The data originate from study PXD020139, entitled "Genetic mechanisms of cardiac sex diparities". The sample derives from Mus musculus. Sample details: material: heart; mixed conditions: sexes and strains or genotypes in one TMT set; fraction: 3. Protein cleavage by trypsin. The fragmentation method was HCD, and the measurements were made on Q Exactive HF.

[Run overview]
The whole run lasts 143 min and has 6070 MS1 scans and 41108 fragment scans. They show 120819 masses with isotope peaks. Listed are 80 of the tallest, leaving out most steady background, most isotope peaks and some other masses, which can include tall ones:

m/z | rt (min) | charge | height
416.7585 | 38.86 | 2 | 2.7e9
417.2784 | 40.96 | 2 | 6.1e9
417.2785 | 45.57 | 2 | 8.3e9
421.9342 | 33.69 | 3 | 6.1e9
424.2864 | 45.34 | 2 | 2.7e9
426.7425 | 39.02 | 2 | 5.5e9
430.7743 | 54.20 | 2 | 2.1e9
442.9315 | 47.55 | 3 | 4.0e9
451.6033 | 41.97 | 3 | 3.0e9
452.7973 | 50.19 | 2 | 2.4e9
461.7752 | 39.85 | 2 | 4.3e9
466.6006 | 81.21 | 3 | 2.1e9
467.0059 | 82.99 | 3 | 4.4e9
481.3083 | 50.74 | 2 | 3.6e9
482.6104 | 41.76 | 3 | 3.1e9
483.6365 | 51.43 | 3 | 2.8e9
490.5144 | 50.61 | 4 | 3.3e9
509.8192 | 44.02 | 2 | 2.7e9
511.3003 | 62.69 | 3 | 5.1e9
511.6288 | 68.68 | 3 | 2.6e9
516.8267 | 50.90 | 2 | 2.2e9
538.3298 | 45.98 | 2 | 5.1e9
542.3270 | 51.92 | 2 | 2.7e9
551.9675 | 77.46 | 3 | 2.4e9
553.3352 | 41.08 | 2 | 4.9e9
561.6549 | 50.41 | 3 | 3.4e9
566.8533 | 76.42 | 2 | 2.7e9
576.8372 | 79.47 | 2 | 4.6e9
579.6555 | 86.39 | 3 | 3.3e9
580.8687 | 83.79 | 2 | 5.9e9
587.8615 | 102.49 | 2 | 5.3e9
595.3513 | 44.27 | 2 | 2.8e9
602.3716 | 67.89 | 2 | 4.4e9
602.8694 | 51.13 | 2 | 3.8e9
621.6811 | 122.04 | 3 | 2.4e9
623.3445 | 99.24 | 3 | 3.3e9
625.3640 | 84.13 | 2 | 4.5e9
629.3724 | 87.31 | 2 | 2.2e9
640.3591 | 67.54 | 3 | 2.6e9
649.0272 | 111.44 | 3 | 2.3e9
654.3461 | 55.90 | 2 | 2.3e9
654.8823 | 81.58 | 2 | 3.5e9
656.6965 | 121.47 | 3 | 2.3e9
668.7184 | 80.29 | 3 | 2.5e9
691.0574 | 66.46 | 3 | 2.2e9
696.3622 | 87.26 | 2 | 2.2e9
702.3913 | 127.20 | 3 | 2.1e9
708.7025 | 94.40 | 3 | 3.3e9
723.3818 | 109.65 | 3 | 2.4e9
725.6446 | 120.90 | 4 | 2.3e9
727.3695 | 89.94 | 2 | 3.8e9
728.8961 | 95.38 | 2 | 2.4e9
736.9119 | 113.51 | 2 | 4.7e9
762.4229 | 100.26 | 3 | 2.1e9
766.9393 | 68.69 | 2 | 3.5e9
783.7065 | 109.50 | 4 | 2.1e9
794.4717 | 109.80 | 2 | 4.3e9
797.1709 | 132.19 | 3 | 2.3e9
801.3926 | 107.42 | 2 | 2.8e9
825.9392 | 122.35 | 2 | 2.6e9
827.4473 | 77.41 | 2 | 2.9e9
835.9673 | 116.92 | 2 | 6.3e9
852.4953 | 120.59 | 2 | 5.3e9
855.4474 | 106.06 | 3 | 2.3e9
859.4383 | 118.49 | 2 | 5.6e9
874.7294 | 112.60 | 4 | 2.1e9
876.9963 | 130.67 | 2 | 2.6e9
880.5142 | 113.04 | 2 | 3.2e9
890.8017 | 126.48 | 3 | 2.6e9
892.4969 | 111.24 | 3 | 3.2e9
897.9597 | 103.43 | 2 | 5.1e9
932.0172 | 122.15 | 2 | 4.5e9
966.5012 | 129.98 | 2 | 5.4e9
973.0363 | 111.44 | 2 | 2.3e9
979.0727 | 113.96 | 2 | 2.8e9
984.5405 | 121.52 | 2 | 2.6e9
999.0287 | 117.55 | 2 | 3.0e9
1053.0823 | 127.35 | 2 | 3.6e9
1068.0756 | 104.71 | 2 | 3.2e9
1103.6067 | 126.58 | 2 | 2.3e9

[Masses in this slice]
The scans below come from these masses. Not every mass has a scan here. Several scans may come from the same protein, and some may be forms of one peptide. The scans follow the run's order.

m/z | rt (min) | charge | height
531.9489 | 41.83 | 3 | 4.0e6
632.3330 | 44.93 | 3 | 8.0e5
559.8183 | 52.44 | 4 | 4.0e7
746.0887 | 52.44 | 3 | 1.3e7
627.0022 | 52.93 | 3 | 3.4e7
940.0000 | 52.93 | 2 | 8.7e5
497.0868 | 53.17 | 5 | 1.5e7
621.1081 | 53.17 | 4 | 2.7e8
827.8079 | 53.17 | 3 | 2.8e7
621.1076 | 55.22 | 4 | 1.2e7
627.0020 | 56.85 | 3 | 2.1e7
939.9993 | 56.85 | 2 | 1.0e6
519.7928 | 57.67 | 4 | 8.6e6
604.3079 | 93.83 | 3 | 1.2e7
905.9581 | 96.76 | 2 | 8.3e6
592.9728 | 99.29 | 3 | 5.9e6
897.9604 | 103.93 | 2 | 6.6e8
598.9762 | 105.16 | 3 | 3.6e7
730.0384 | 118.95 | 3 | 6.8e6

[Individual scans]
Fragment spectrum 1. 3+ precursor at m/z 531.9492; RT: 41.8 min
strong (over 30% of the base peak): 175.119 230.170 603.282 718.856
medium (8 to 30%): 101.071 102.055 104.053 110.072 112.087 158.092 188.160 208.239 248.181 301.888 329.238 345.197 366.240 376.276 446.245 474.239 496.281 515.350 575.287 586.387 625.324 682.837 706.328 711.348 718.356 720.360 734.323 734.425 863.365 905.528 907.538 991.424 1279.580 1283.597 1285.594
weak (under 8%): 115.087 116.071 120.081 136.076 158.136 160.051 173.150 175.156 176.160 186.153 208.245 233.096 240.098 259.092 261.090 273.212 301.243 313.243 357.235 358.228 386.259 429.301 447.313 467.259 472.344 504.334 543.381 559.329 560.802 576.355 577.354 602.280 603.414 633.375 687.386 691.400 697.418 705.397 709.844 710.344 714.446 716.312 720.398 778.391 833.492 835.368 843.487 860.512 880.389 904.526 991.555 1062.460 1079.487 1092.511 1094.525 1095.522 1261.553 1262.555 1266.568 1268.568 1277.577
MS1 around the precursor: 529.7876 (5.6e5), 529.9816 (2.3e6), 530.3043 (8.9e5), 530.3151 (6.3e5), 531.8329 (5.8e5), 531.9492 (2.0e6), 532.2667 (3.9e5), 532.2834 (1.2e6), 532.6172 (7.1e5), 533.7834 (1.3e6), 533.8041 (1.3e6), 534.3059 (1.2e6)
Possible sequences:
* [+229.1629]-DEEMEQAK[+229.1629]R [99%]
Source protein: Myosin-6 (Myh6, Q02566) (or a close relative)
Peak annotations: immonium Q (101.07); immonium E (102.06); immonium M (104.05); immonium R-NH3 (112.09); y1-NH3 (158.09); y1 (175.12); cleaved tag (230.17); b1 (345.20); y4^2+ (366.24); a2 (446.25); b2 (474.24); y6^2+ (496.28); y2-NH3 (515.35); y7^2+ (560.80); a3 (575.29); y3-NH3 (586.39); b3 (603.28); y3 (603.41); y8^2+ (625.32); a4 (706.33); y4-NH3 (714.45); b4-H2O (716.31); b4 (734.32); a5 (835.37); y5-NH3 (843.49); y5 (860.51); b5 (863.37); b6 (991.42); y6 (991.56); b7 (1062.46)

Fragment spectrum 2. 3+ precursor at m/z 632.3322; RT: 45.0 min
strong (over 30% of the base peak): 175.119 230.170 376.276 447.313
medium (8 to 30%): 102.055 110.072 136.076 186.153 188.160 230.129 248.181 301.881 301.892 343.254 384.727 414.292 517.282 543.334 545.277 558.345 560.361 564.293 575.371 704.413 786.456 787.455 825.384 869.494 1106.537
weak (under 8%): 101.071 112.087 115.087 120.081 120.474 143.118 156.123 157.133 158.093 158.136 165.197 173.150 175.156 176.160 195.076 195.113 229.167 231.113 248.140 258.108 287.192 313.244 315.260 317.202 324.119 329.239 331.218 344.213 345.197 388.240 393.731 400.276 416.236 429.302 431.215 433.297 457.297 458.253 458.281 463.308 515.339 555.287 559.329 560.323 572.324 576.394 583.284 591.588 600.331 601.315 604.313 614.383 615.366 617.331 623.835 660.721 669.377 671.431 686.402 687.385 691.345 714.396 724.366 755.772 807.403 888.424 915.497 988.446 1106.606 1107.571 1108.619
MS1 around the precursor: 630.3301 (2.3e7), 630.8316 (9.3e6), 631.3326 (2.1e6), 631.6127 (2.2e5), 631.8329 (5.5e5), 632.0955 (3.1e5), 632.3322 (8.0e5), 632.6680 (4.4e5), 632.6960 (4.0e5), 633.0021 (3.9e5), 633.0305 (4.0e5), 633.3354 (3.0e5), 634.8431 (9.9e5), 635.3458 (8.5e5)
Possible sequences:
* LAEK[+229.1629]DEEM[+15.9949]EQAK[+229.1629] [99%]
Source protein: Myosin-6 (Myh6, Q02566) (or a close relative)
Peak annotations: immonium Q (101.07); immonium E (102.06); a2 (157.13); cleaved tag (230.17); y1 (376.28); b5-H2O^2+ (384.73); b5^2+ (393.73); y2-H2O (429.30); y2 (447.31); b6^2+ (458.25); y3-NH3 (558.35); y3 (575.37); b4 (671.43); y4-H2O (686.40); y4-NH3 (687.39); y4 (704.41); b5 (786.46); y5-CH4SO (787.46); b6 (915.50)

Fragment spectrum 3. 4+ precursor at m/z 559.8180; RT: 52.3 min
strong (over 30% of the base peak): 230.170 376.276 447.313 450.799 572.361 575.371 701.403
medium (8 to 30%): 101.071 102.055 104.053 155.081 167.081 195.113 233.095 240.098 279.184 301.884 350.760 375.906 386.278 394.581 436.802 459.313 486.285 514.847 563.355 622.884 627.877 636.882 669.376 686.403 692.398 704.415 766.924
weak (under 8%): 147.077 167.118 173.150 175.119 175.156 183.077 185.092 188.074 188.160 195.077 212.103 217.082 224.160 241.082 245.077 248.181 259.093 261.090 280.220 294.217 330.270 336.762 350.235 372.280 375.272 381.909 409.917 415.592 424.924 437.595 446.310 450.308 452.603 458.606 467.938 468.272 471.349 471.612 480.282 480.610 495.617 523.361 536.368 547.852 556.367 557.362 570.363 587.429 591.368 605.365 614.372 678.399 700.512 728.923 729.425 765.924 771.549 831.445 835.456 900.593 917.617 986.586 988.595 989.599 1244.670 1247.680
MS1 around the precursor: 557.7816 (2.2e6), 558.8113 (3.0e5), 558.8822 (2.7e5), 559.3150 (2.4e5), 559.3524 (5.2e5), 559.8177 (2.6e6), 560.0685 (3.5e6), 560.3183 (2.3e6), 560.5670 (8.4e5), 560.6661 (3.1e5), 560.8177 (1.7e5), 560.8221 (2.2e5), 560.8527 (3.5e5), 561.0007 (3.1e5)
Relative to scan 2, the neutral mass is about 341.27 Da heavier. Recurring here: that scan's y1, y2, y3 and y4.
Possible sequences:
* [+229.1629]-KLAEK[+229.1629]DEEMEQAK[+229.1629] [80%]
* K[+229.1629]LAEK[+229.1629]DEEMEQAK[+229.1629] [20%]
Too few site-determining ions to place the modification firmly.
Source protein: Myosin-6 (Myh6, Q02566) (or a close relative)
Peak annotations for the leading candidate: immonium Q (101.07); immonium E (102.06); immonium M (104.05); int(DE-CO) (217.08); y2^2+ (224.16); cleaved tag (230.17); int(EM-CO) (233.10); int(EE-H2O) (241.08); int(DE) (245.08); int(EE) (259.09); int(EM) (261.09); a1 (330.27); y1 (376.28); b6^3+ (381.91); b7^3+ (424.92); y2 (447.31); b8^3+ (467.94); b8^3+ isotope (468.27); b2 (471.35); b5^2+ (514.85); y3-H2O (557.36); b6-H2O^2+ (563.36); b6^2+ (572.36); y3 (575.37); b7-H2O^2+ (627.88); b7^2+ (636.88); y4-H2O (686.40); b8-H2O^2+ (692.40); b8^2+ (701.40); y4 (704.42); b9^2+ (766.92); b10^2+ (831.45); y5 (835.46)

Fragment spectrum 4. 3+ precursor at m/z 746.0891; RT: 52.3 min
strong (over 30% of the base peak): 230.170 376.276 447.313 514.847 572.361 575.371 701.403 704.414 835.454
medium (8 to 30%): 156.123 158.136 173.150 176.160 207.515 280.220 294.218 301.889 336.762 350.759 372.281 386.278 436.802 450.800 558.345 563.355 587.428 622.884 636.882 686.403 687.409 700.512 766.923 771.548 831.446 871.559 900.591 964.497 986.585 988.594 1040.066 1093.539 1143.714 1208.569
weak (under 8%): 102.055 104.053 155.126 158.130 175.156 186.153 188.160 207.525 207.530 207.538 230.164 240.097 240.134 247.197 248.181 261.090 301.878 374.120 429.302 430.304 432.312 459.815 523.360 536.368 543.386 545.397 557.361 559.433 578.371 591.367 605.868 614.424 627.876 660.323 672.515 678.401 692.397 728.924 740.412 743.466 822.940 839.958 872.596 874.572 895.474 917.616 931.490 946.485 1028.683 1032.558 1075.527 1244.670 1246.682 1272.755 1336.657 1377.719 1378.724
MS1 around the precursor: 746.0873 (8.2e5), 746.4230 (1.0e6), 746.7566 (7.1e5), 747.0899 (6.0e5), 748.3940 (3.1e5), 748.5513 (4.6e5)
Compared with scan 2, the neutral mass is about 341.27 Da heavier. Shared peaks include scan 2's y1, y2, y3 and y4.
Possible sequences:
* [+229.1629]-KLAEK[+229.1629]DEEMEQAK[+229.1629] [80%]
* K[+229.1629]LAEK[+229.1629]DEEMEQAK[+229.1629] [20%]
Too few site-determining ions to place the modification firmly.
Source protein: Myosin-6 (Myh6, Q02566) (or a close relative)
Peak annotations for the leading candidate: immonium E (102.06); immonium M (104.05); cleaved tag (230.17); int(EM) (261.09); int(DEE) (374.12); y1 (376.28); y2-H2O (429.30); y2 (447.31); b5^2+ (514.85); y3-H2O (557.36); y3-NH3 (558.35); b6-H2O^2+ (563.36); b6^2+ (572.36); y3 (575.37); b7-H2O^2+ (627.88); b7^2+ (636.88); y4-H2O (686.40); b8-H2O^2+ (692.40); b8^2+ (701.40); y4 (704.41); precursor-NH3^3+ (740.41); b9^2+ (766.92); b10^2+ (831.45); y5 (835.45); b11^2+ (895.47); y12-NH3^2+ (931.49); y6-H2O (946.49); y6 (964.50); b5 (1028.68); y7-H2O (1075.53); y7 (1093.54); b6 (1143.71); y8 (1208.57); b7 (1272.76)

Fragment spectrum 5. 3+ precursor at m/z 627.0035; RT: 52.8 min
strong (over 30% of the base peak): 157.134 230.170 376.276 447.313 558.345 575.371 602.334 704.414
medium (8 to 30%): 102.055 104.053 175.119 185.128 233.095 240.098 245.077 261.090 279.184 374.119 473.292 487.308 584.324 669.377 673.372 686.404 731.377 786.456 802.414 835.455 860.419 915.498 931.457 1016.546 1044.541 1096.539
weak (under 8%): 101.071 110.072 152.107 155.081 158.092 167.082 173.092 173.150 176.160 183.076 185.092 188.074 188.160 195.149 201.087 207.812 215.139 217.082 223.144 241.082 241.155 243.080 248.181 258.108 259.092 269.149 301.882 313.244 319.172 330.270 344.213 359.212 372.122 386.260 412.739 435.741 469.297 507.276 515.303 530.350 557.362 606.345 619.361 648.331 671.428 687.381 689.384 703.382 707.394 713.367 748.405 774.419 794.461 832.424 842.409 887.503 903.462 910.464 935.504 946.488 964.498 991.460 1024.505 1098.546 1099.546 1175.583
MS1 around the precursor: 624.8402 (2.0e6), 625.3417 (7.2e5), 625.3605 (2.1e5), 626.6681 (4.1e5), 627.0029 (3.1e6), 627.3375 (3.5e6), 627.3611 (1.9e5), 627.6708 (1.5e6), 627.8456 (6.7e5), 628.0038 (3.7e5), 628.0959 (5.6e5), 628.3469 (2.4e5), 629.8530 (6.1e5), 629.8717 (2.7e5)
Compared with scan 2, this peptide measures about 15.99 Da lighter. The peaks in common include that scan's b4, b5, b6, y1, y2, y3 and y4.
Possible sequences:
* LAEK[+229.1629]DEEMEQAK[+229.1629] [99%]
Source protein: Myosin-6 (Myh6, Q02566) (or a close relative)
Peak annotations: immonium Q (101.07); immonium E (102.06); immonium M (104.05); a2 (157.13); int(AE-CO) (173.09); int(AE-H2O) (183.08); b2 (185.13); int(AE) (201.09); int(DE-CO) (217.08); cleaved tag (230.17); int(EM-CO) (233.10); int(EQ-H2O) (240.10); int(EE-H2O) (241.08); int(EM-H2O) (243.08); int(DE) (245.08); int(EQ) (258.11); int(EE) (259.09); int(EM) (261.09); int(DEE) (374.12); y1 (376.28); y2 (447.31); int(EK[+229.1629]-H2O) (469.30); int(K[+229.1629]D) (473.29); int(EK[+229.1629]) (487.31); y3-H2O (557.36); y3-NH3 (558.35); y3 (575.37); int(EK[+229.1629]D-H2O) (584.32); int(EK[+229.1629]D) (602.33); b4 (671.43); int(AEK[+229.1629]D) (673.37); y4-H2O (686.40); y4-NH3 (687.38); y4 (704.41); int(EK[+229.1629]DE) (731.38); b5 (786.46); y5 (835.46); a6 (887.50); b6 (915.50); y6-H2O (946.49); y6 (964.50); a7 (1016.55); b7 (1044.54); b8 (1175.58)

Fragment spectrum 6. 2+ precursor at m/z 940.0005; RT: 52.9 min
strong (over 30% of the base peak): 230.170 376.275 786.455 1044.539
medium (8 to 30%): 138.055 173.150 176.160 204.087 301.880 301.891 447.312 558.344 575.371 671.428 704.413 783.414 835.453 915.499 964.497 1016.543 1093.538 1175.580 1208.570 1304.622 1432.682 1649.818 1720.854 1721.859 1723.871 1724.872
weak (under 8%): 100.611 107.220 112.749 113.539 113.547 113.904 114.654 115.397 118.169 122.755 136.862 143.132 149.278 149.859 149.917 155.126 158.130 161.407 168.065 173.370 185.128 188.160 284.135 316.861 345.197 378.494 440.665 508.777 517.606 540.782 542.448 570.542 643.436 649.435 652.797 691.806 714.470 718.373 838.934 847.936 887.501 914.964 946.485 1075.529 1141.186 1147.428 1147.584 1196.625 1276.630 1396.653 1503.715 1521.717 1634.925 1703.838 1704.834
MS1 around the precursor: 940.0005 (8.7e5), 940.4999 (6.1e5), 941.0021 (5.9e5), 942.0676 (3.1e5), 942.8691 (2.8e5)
The same neutral mass as scan 5, at another charge and at about the same time. The peaks in common include scan 5's b7, b8, y1, y2, y3, y4, y5 and y6.
Possible sequences:
* LAEK[+229.1629]DEEMEQAK[+229.1629] [99%]
Source protein: Myosin-6 (Myh6, Q02566) (or a close relative)
Peak annotations: b2 (185.13); cleaved tag (230.17); y1 (376.28); y2 (447.31); y3-NH3 (558.34); y3 (575.37); a4 (643.44); b4 (671.43); y4 (704.41); y9^2+ (783.41); b5 (786.46); y5 (835.45); y10-H2O^2+ (838.93); y10^2+ (847.94); a6 (887.50); b6 (915.50); y6-H2O (946.49); y6 (964.50); a7 (1016.54); b7 (1044.54); y7-H2O (1075.53); y7 (1093.54); a8 (1147.58); b8 (1175.58); y8 (1208.57); a9 (1276.63); b9 (1304.62); b10 (1432.68); b11 (1503.72)

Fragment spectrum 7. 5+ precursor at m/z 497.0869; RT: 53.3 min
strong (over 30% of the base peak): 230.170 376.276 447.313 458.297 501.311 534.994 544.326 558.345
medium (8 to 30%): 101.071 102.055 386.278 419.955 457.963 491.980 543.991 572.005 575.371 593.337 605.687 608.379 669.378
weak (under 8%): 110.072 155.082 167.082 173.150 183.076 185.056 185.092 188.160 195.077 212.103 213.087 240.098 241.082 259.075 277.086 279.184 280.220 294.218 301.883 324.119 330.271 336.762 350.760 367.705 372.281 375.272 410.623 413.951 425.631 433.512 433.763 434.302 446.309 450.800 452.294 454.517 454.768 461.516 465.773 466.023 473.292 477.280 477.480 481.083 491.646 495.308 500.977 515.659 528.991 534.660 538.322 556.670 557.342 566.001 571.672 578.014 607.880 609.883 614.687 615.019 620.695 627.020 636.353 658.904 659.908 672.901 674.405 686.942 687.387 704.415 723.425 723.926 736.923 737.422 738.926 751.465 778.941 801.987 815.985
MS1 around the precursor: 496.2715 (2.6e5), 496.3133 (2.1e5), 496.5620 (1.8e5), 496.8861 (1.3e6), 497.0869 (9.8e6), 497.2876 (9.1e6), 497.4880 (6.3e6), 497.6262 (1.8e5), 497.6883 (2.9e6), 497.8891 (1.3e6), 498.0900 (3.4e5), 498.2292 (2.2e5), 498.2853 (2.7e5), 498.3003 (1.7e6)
Against scan 2, the neutral mass is about 586.42 Da heavier. The peaks in common include that scan's y1, y2, y3 and y4. Shifted by that mass, divided by the ion's charge: that scan's b5^2+ to 686.94 (b6^2+ here), b6^2+ to 751.47 (b7^2+ here).
Possible sequences:
* [+229.1629]-K[+229.1629]LAEK[+229.1629]DEEM[+15.9949]EQAK[+229.1629] [99%]
Source protein: Myosin-6 (Myh6, Q02566) (or a close relative)
Peak annotations: immonium Q (101.07); immonium E (102.06); cleaved tag (230.17); int(EM[+15.9949]-H2O) (259.08); int(EM[+15.9949]) (277.09); b1^2+ (294.22); b2^2+ (350.76); y1 (376.28); b3^2+ (386.28); b5^3+ (419.96); y2 (447.31); b4^2+ (450.80); b6^3+ (458.30); int(K[+229.1629]D) (473.29); b7^3+ (501.31); b8^3+ (544.33); y3-NH3 (558.35); y3 (575.37); b9^3+ (593.34); b10^3+ (636.35); b6^2+ (686.94); y4-NH3 (687.39); y4 (704.42); b7^2+ (751.47); b8^2+ (815.99)

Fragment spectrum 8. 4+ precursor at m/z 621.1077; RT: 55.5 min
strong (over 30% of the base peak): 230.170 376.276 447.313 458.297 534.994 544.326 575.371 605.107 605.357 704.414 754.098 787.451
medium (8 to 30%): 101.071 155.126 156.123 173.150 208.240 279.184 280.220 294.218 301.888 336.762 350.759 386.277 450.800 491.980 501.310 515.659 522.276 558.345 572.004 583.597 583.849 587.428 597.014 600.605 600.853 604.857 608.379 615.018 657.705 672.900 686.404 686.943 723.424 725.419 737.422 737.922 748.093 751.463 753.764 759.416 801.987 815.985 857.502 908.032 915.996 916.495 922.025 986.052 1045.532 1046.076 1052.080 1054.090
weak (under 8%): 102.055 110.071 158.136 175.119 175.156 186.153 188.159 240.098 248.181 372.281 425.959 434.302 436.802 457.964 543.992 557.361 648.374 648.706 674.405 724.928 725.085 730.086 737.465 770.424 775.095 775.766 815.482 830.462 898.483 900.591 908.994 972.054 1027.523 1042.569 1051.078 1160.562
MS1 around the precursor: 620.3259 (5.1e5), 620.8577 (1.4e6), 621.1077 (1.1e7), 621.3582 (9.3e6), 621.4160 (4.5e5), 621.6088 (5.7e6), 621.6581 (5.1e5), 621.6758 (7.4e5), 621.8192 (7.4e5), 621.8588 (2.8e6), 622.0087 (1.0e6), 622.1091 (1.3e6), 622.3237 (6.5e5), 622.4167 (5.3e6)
Same neutral mass as scan 7, at another charge, but 2 min later. Shared peaks include scan 7's b7^2+, b7^3+, b8^2+, b8^3+, y1, y2, y3 and y4.
Possible sequences:
* [+229.1629]-K[+229.1629]LAEK[+229.1629]DEEM[+15.9949]EQAK[+229.1629] [99%]
Source protein: Myosin-6 (Myh6, Q02566) (or a close relative)
Peak annotations: immonium Q (101.07); immonium E (102.06); cleaved tag (230.17); b1^2+ (294.22); b2^2+ (350.76); y1 (376.28); b3^2+ (386.28); y2 (447.31); b4^2+ (450.80); b6^3+ (458.30); b7^3+ (501.31); b8^3+ (544.33); y3-H2O (557.36); y3-NH3 (558.35); y3 (575.37); b1 (587.43); precursor-CH4SO^4+ (605.11); precursor-CH4SO^4+ isotope (605.36); y4-H2O (686.40); b6^2+ (686.94); y4 (704.41); b7^2+ (751.46); y5-CH4SO (787.45); b8^2+ (815.99); b4 (900.59); y6-CH4SO (916.50); y7-CH4SO (1045.53); y8-CH4SO (1160.56)

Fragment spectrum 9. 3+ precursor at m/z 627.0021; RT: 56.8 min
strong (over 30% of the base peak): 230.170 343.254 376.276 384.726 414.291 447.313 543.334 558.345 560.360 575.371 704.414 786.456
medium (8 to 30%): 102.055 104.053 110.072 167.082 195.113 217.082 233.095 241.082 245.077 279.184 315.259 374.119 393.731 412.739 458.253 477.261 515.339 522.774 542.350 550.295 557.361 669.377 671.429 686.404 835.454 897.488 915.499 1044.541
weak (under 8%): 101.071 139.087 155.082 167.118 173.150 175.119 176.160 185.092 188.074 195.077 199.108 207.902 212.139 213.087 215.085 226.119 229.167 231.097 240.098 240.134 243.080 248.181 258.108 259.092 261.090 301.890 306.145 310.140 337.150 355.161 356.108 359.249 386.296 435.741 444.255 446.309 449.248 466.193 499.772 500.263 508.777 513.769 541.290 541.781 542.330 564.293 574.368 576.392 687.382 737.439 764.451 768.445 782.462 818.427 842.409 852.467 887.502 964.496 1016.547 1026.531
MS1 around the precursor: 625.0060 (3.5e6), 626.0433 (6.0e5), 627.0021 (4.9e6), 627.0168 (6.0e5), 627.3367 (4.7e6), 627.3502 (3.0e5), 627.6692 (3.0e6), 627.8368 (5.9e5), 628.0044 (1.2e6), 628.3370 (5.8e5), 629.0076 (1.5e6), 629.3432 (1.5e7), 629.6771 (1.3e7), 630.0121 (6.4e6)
Same neutral mass as scan 6, at another charge, but 4 min later. Recurring here: scan 6's b6, b7, y1, y2, y3, y4, y5 and y6.
Possible sequences:
* LAEK[+229.1629]DEEMEQAK[+229.1629] [99%]
Source protein: Myosin-6 (Myh6, Q02566) (or a close relative)
Peak annotations: immonium Q (101.07); immonium E (102.06); immonium M (104.05); b2-H2O (167.12); int(DE-CO) (217.08); cleaved tag (230.17); int(EE-CO) (231.10); int(EM-CO) (233.10); int(EQ-H2O) (240.10); int(EE-H2O) (241.08); int(EM-H2O) (243.08); int(DE) (245.08); int(EQ) (258.11); int(EE) (259.09); int(EM) (261.09); int(DEE-H2O) (356.11); y1-NH3 (359.25); int(DEE) (374.12); y1 (376.28); b5-H2O^2+ (384.73); b5^2+ (393.73); y2 (447.31); b6-H2O^2+ (449.25); b6^2+ (458.25); b7-H2O^2+ (513.77); b7^2+ (522.77); y3-H2O (557.36); y3-NH3 (558.35); y3 (575.37); b4 (671.43); y4-H2O (686.40); y4-NH3 (687.38); y4 (704.41); b5-H2O (768.45); b5 (786.46); y5-NH3 (818.43); y5 (835.45); a6 (887.50); b6-H2O (897.49); b6 (915.50); y6 (964.50); a7 (1016.55); b7-H2O (1026.53); b7 (1044.54)

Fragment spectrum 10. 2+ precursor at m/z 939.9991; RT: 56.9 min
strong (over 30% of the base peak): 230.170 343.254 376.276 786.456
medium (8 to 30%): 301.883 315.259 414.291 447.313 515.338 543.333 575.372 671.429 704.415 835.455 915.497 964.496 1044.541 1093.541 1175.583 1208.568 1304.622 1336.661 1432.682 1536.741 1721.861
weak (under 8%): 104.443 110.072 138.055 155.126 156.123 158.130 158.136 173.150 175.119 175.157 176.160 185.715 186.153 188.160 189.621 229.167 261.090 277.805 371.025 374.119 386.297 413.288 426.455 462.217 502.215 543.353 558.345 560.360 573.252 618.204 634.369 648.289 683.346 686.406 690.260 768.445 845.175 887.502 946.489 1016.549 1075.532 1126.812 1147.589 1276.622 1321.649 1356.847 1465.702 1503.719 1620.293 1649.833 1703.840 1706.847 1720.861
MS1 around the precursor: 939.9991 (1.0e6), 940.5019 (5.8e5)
Same neutral mass as scan 9, in a different charge state and at about the same time. Recurring here: scan 9's b6, b7, y1, y2, y3, y4, y5 and y6.
Possible sequences:
* LAEK[+229.1629]DEEMEQAK[+229.1629] [99%]
Source protein: Myosin-6 (Myh6, Q02566) (or a close relative)
Peak annotations: cleaved tag (230.17); int(EM) (261.09); int(DEE) (374.12); y1 (376.28); y2 (447.31); y3-NH3 (558.35); y3 (575.37); b4 (671.43); y4-H2O (686.41); y4 (704.42); b5-H2O (768.45); b5 (786.46); y5 (835.46); a6 (887.50); b6 (915.50); y6-H2O (946.49); y6 (964.50); a7 (1016.55); b7 (1044.54); y7-H2O (1075.53); y7 (1093.54); a8 (1147.59); b8 (1175.58); y8 (1208.57); a9 (1276.62); b9 (1304.62); b10 (1432.68); b11 (1503.72)

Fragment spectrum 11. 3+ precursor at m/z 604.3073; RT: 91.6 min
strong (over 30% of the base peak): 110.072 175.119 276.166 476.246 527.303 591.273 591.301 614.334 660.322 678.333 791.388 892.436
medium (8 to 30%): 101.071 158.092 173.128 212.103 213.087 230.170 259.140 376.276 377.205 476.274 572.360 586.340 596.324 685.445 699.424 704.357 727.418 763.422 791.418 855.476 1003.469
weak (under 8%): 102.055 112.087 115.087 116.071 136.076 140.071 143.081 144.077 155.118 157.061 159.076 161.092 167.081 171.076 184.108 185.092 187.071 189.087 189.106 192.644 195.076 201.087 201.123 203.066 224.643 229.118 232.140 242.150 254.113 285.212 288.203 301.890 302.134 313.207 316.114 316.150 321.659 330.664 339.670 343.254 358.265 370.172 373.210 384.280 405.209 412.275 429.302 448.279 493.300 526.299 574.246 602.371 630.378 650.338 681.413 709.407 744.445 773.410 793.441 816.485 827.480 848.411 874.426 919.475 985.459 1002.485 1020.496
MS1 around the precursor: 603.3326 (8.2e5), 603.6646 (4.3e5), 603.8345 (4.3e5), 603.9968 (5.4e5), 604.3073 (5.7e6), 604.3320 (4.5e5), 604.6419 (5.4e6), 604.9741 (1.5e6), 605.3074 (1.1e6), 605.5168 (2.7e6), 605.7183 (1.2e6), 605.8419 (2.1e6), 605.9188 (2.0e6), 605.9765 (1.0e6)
Possible sequences:
* [+229.1629]-M[+15.9949]VDSLQTSLDAETR [99%]
Source protein: Myosin-6 (Myh6, Q02566) (or a close relative)
Peak annotations: immonium Q (101.07); immonium E (102.06); immonium R-NH3 (112.09); y1-NH3 (158.09); int(DA-CO) (159.08); int(TS-CO) (161.09); int(TS-H2O) (171.08); int(SL-CO) (173.13); y1 (175.12); int(DA) (187.07); int(TS) (189.09); int(AE) (201.09); int(SL) (201.12); int(DS) (203.07); int(LD) (229.12); cleaved tag (230.17); int(LQ) (242.15); y2-NH3 (259.14); y2 (276.17); int(VDS) (302.13); int(DAE) (316.11); int(DSL) (316.15); b1 (377.21); y3 (405.21); b2-CH4SO (412.28); a2 (448.28); y4 (476.25); b2 (476.27); b3-CH4SO (527.30); y5-NH3 (574.25); y5 (591.27); b3 (591.30); b4-CH4SO (614.33); a4 (650.34); b4-H2O (660.32); b4 (678.33); y6 (704.36); b5-CH4SO (727.42); a5 (763.42); b5-H2O (773.41); y7 (791.39); b5 (791.42); b6-CH4SO (855.48); y8-H2O (874.43); y8 (892.44); b6 (919.48); y9-H2O (1002.49); y9-NH3 (1003.47); y9 (1020.50)

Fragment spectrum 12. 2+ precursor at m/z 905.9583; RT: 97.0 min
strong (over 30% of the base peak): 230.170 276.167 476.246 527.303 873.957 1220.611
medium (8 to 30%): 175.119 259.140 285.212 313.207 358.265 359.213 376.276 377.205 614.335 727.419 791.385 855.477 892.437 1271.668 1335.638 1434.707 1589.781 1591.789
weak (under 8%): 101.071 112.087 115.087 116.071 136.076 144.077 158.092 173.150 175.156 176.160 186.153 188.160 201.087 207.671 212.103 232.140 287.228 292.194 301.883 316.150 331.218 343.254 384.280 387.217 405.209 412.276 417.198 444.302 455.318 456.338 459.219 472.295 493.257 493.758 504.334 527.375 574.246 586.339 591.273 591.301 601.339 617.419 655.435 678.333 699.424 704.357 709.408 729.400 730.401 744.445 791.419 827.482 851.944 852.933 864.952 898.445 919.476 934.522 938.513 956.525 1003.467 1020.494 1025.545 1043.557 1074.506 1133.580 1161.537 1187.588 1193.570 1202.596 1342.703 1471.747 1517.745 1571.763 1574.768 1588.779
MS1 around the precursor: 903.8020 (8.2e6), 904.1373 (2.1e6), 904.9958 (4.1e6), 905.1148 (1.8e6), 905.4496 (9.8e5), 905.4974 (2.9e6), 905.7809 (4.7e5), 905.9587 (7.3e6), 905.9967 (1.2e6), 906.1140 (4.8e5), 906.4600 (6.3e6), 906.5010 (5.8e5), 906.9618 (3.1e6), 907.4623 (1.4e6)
Same neutral mass as scan 11, at another charge, but 5 min later. Recurring here: scan 11's y2, y3, y4, y5, y6, y7, y8 and y9.
Possible sequences:
* [+229.1629]-M[+15.9949]VDSLQTSLDAETR [99%]
Source protein: Myosin-6 (Myh6, Q02566) (or a close relative)
Peak annotations: immonium Q (101.07); immonium R-NH3 (112.09); y1-NH3 (158.09); y1 (175.12); cleaved tag (230.17); y2-NH3 (259.14); y2 (276.17); int(DSL) (316.15); b1 (377.21); y3 (405.21); b2-CH4SO (412.28); int(TSLD) (417.20); y4-NH3 (459.22); y4 (476.25); b3-CH4SO (527.30); y5-NH3 (574.25); y5 (591.27); b3 (591.30); b4-CH4SO (614.34); b4 (678.33); y6 (704.36); b5-CH4SO (727.42); y7 (791.39); b5 (791.42); b6-CH4SO (855.48); precursor-CH4SO^2+ (873.96); y8 (892.44); b6 (919.48); b7-CH4SO (956.53); y9-NH3 (1003.47); y9 (1020.49); b8-CH4SO (1043.56); y10 (1133.58); y11-H2O (1202.60); y11 (1220.61); b10-CH4SO (1271.67); y12 (1335.64); b11-CH4SO (1342.70); y13 (1434.71); b12-CH4SO (1471.75); b12-H2O (1517.75)

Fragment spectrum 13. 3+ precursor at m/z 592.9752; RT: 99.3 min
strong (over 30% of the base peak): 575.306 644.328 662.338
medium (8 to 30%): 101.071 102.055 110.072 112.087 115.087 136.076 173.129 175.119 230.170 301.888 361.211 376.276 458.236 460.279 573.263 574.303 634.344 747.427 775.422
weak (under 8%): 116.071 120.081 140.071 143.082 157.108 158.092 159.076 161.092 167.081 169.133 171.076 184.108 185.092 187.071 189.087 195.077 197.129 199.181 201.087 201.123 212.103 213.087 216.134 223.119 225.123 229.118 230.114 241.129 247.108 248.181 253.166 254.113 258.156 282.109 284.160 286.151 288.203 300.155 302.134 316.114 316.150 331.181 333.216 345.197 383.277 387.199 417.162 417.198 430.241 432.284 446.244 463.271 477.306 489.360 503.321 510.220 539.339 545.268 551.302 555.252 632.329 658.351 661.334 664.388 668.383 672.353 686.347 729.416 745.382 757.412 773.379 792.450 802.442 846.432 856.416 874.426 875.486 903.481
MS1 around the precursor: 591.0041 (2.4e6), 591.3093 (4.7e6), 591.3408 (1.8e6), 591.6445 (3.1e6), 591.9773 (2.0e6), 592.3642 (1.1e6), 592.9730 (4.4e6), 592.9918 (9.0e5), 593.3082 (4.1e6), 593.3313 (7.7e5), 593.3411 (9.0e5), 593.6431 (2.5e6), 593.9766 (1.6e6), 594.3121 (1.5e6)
Possible sequences:
* [+229.1629]-MVDSLQTSLDAET[-18.0106]R [90%]
Source protein: Myosin-6 (Myh6, Q02566) (or a close relative)
Peak annotations: immonium Q (101.07); immonium E (102.06); immonium R-NH3 (112.09); y1-H2O (157.11); y1-NH3 (158.09); int(DA-CO) (159.08); int(TS-CO) (161.09); int(TS-H2O) (171.08); int(SL-CO) (173.13); y1 (175.12); int(ET[-18.0106]-CO) (185.09); int(DA) (187.07); int(TS) (189.09); int(ET[-18.0106]-H2O) (195.08); int(AE) (201.09); int(SL) (201.12); int(QT-H2O) (212.10); int(ET[-18.0106]) (213.09); int(LD) (229.12); int(QT) (230.11); cleaved tag (230.17); y2-NH3 (241.13); y2 (258.16); int(LDA) (300.16); int(VDS) (302.13); int(DAE) (316.11); int(DSL) (316.15); a1 (333.22); b1 (361.21); y3 (387.20); int(TSLD) (417.20); a2 (432.28); y4 (458.24); b2 (460.28); y5-H2O (555.25); y5 (573.26); b3 (575.31); a4 (634.34); b4-H2O (644.33); b4 (662.34); y6 (686.35); a5 (747.43); b5-H2O (757.41); y7 (773.38); b5 (775.42); y8-H2O (856.42); y8 (874.43); a6 (875.49); b6 (903.48)

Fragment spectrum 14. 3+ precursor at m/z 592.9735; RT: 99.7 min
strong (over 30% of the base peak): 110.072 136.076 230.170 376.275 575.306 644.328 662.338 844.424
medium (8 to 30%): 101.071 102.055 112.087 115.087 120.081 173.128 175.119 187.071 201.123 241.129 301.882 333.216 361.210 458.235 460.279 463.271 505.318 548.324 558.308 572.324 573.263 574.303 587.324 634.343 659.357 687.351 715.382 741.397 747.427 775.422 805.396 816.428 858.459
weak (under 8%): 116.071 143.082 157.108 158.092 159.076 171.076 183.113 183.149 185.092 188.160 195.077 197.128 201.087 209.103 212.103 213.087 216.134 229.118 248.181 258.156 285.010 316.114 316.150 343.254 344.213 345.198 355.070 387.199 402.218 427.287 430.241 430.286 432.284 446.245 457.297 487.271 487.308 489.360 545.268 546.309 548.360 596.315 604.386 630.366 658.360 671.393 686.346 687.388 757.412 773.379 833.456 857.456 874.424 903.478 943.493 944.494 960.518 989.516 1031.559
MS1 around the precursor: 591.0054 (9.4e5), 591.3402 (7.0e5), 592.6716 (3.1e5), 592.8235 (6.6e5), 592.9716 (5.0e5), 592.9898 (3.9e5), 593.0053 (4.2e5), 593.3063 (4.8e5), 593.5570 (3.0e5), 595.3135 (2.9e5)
The same precursor as scan 13 and at about the same time. Shared peaks include scan 13's y1, y2, y3, y4, y5, y6, y7 and y8.
Possible sequences:
* [+229.1629]-MVDSLQTSLDAET[-18.0106]R [90%]
Source protein: Myosin-6 (Myh6, Q02566) (or a close relative)
Peak annotations: immonium Q (101.07); immonium E (102.06); immonium R-NH3 (112.09); y1-H2O (157.11); y1-NH3 (158.09); y1 (175.12); cleaved tag (230.17); y2-NH3 (241.13); y2 (258.16); int(DAE) (316.11); int(DSL) (316.15); a1 (333.22); b1 (361.21); y3 (387.20); a2 (432.28); y4 (458.24); b2 (460.28); y5 (573.26); b3 (575.31); a4 (634.34); b4-H2O (644.33); b4 (662.34); y6 (686.35); a5 (747.43); b5-H2O (757.41); y7 (773.38); b5 (775.42); y8 (874.42); b6 (903.48)

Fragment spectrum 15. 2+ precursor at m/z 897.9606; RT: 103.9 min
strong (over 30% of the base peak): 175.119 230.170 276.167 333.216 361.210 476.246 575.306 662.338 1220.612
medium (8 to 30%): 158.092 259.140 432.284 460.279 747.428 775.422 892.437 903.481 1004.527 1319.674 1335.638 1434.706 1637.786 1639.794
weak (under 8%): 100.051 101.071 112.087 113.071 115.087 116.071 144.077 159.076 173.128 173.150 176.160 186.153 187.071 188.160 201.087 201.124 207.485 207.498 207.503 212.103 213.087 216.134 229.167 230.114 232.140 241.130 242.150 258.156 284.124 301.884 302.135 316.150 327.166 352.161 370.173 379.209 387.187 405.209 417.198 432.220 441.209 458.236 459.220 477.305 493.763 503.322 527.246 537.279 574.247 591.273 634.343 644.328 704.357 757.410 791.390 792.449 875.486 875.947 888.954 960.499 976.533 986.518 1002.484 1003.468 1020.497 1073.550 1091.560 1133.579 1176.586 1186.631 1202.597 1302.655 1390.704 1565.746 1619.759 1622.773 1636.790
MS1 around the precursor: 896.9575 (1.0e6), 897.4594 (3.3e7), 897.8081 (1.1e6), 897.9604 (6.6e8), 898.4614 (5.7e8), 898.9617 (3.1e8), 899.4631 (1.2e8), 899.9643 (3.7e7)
Relative to scan 11, this peptide measures about 15.99 Da lighter. Shared peaks include scan 11's y2, y3, y4, y5, y6, y7, y8 and y9. Shifted by that mass: that scan's b1 to 361.21, b2 to 460.28, b3 to 575.31, b4 to 662.34, b5 to 775.42.
Possible sequences:
* [+229.1629]-MVDSLQTSLDAETR [99%]
Source protein: Myosin-6 (Myh6, Q02566) (or a close relative)
Peak annotations: immonium Q (101.07); immonium R-NH3 (112.09); y1-NH3 (158.09); int(DA-CO) (159.08); int(SL-CO) (173.13); y1 (175.12); int(DA) (187.07); int(AE) (201.09); int(SL) (201.12); int(QT-H2O) (212.10); int(QT) (230.11); cleaved tag (230.17); int(LQ) (242.15); y2-H2O (258.16); y2-NH3 (259.14); y2 (276.17); int(VDS-H2O) (284.12); int(VDS) (302.14); int(DSL) (316.15); a1 (333.22); b1 (361.21); int(SLDA) (387.19); y3 (405.21); int(TSLD) (417.20); a2 (432.28); y4-H2O (458.24); y4-NH3 (459.22); b2 (460.28); y4 (476.25); y5-NH3 (574.25); b3 (575.31); y5 (591.27); a4 (634.34); b4-H2O (644.33); b4 (662.34); y6 (704.36); a5 (747.43); b5-H2O (757.41); b5 (775.42); y7 (791.39); a6 (875.49); precursor-H2O^2+ (888.95); y8 (892.44); b6 (903.48); a7 (976.53); b7-H2O (986.52); y9-H2O (1002.48); y9-NH3 (1003.47); b7 (1004.53); y9 (1020.50); b8-H2O (1073.55); b8 (1091.56); y10 (1133.58); b9-H2O (1186.63); y11-H2O (1202.60); y11 (1220.61); b10-NH3 (1302.66); b10 (1319.67); y12 (1335.64); b11 (1390.70); y13 (1434.71)

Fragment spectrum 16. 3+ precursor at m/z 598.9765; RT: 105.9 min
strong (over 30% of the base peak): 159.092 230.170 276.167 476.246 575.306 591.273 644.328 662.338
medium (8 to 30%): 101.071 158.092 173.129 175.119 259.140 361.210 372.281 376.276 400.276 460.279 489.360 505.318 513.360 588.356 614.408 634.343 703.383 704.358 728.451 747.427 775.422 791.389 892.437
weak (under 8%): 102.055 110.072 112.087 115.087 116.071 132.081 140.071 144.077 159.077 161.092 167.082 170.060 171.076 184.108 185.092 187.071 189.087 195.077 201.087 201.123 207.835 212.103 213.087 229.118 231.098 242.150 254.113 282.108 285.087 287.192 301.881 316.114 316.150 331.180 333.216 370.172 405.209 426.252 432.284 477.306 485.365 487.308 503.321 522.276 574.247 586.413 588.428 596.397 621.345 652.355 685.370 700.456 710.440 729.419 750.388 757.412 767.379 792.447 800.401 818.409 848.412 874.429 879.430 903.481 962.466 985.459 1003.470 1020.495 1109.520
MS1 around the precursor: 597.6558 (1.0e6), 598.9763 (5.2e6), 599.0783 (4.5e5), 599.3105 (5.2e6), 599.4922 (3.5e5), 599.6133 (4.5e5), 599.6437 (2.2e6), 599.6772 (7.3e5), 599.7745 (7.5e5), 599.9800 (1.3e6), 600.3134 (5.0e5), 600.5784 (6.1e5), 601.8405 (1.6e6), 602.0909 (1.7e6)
The same neutral mass as scan 15, in a different charge state, but 2 min later. Shared peaks include scan 15's y2, y3, y4, y5, y6, y7, y8 and y9.
Possible sequences:
* [+229.1629]-MVDSLQTSLDAETR [99%]
Source protein: Myosin-6 (Myh6, Q02566) (or a close relative)
Peak annotations: immonium Q (101.07); immonium E (102.06); immonium R-NH3 (112.09); y1-NH3 (158.09); int(DA-CO) (159.08); int(TS-CO) (161.09); int(TS-H2O) (171.08); int(SL-CO) (173.13); y1 (175.12); int(DA) (187.07); int(TS) (189.09); int(AE) (201.09); int(SL) (201.12); int(ET-H2O) (213.09); int(LD) (229.12); cleaved tag (230.17); int(ET) (231.10); int(LQ) (242.15); y2-NH3 (259.14); y2 (276.17); int(DAE) (316.11); int(DSL) (316.15); a1 (333.22); b1 (361.21); y3 (405.21); a2 (432.28); b2 (460.28); y4 (476.25); y5-NH3 (574.25); b3 (575.31); y5 (591.27); a4 (634.34); b4-H2O (644.33); b4 (662.34); y6 (704.36); a5 (747.43); b5-H2O (757.41); b5 (775.42); y7 (791.39); y8-H2O (874.43); y8 (892.44); b6 (903.48); y9-NH3 (1003.47); y9 (1020.50)

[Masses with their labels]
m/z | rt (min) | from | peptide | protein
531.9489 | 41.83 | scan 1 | [+229.1629]-DEEMEQAK[+229.1629]R | Myh6 (or a close relative)
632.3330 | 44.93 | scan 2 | LAEK[+229.1629]DEEM[+15.9949]EQAK[+229.1629] | Myh6 (or a close relative)
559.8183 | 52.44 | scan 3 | [+229.1629]-KLAEK[+229.1629]DEEMEQAK[+229.1629] (site uncertain) | Myh6 (or a close relative)
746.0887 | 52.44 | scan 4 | [+229.1629]-KLAEK[+229.1629]DEEMEQAK[+229.1629] (site uncertain) | Myh6 (or a close relative)
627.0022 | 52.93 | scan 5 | LAEK[+229.1629]DEEMEQAK[+229.1629] | Myh6 (or a close relative)
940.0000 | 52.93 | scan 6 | LAEK[+229.1629]DEEMEQAK[+229.1629] | Myh6 (or a close relative)
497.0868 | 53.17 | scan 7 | [+229.1629]-K[+229.1629]LAEK[+229.1629]DEEM[+15.9949]EQAK[+229.1629] | Myh6 (or a close relative)
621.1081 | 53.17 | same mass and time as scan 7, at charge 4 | [+229.1629]-K[+229.1629]LAEK[+229.1629]DEEM[+15.9949]EQAK[+229.1629] | Myh6 (or a close relative)
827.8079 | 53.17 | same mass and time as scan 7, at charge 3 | [+229.1629]-K[+229.1629]LAEK[+229.1629]DEEM[+15.9949]EQAK[+229.1629] | Myh6 (or a close relative)
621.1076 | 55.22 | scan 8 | [+229.1629]-K[+229.1629]LAEK[+229.1629]DEEM[+15.9949]EQAK[+229.1629] | Myh6 (or a close relative)
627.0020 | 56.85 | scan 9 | LAEK[+229.1629]DEEMEQAK[+229.1629] | Myh6 (or a close relative)
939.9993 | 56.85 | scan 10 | LAEK[+229.1629]DEEMEQAK[+229.1629] | Myh6 (or a close relative)
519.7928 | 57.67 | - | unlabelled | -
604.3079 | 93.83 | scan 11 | [+229.1629]-M[+15.9949]VDSLQTSLDAETR | Myh6 (or a close relative)
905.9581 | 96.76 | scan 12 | [+229.1629]-M[+15.9949]VDSLQTSLDAETR | Myh6 (or a close relative)
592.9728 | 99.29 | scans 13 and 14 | [+229.1629]-MVDSLQTSLDAET[-18.0106]R | Myh6 (or a close relative)
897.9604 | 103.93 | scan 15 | [+229.1629]-MVDSLQTSLDAETR | Myh6 (or a close relative)
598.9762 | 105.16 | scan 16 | [+229.1629]-MVDSLQTSLDAETR | Myh6 (or a close relative)
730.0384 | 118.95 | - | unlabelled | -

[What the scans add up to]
- Scans 1, 2, 3, 4, 5, 6, 7, 8, 9, 10, 11, 12, 13, 14, 15 and 16: 4 peptides of Myosin-6 (Myh6, Q02566). These scans cover residues 1577-1590 and 1595-1608 of its 1938 residues. Each could also come from a close relative.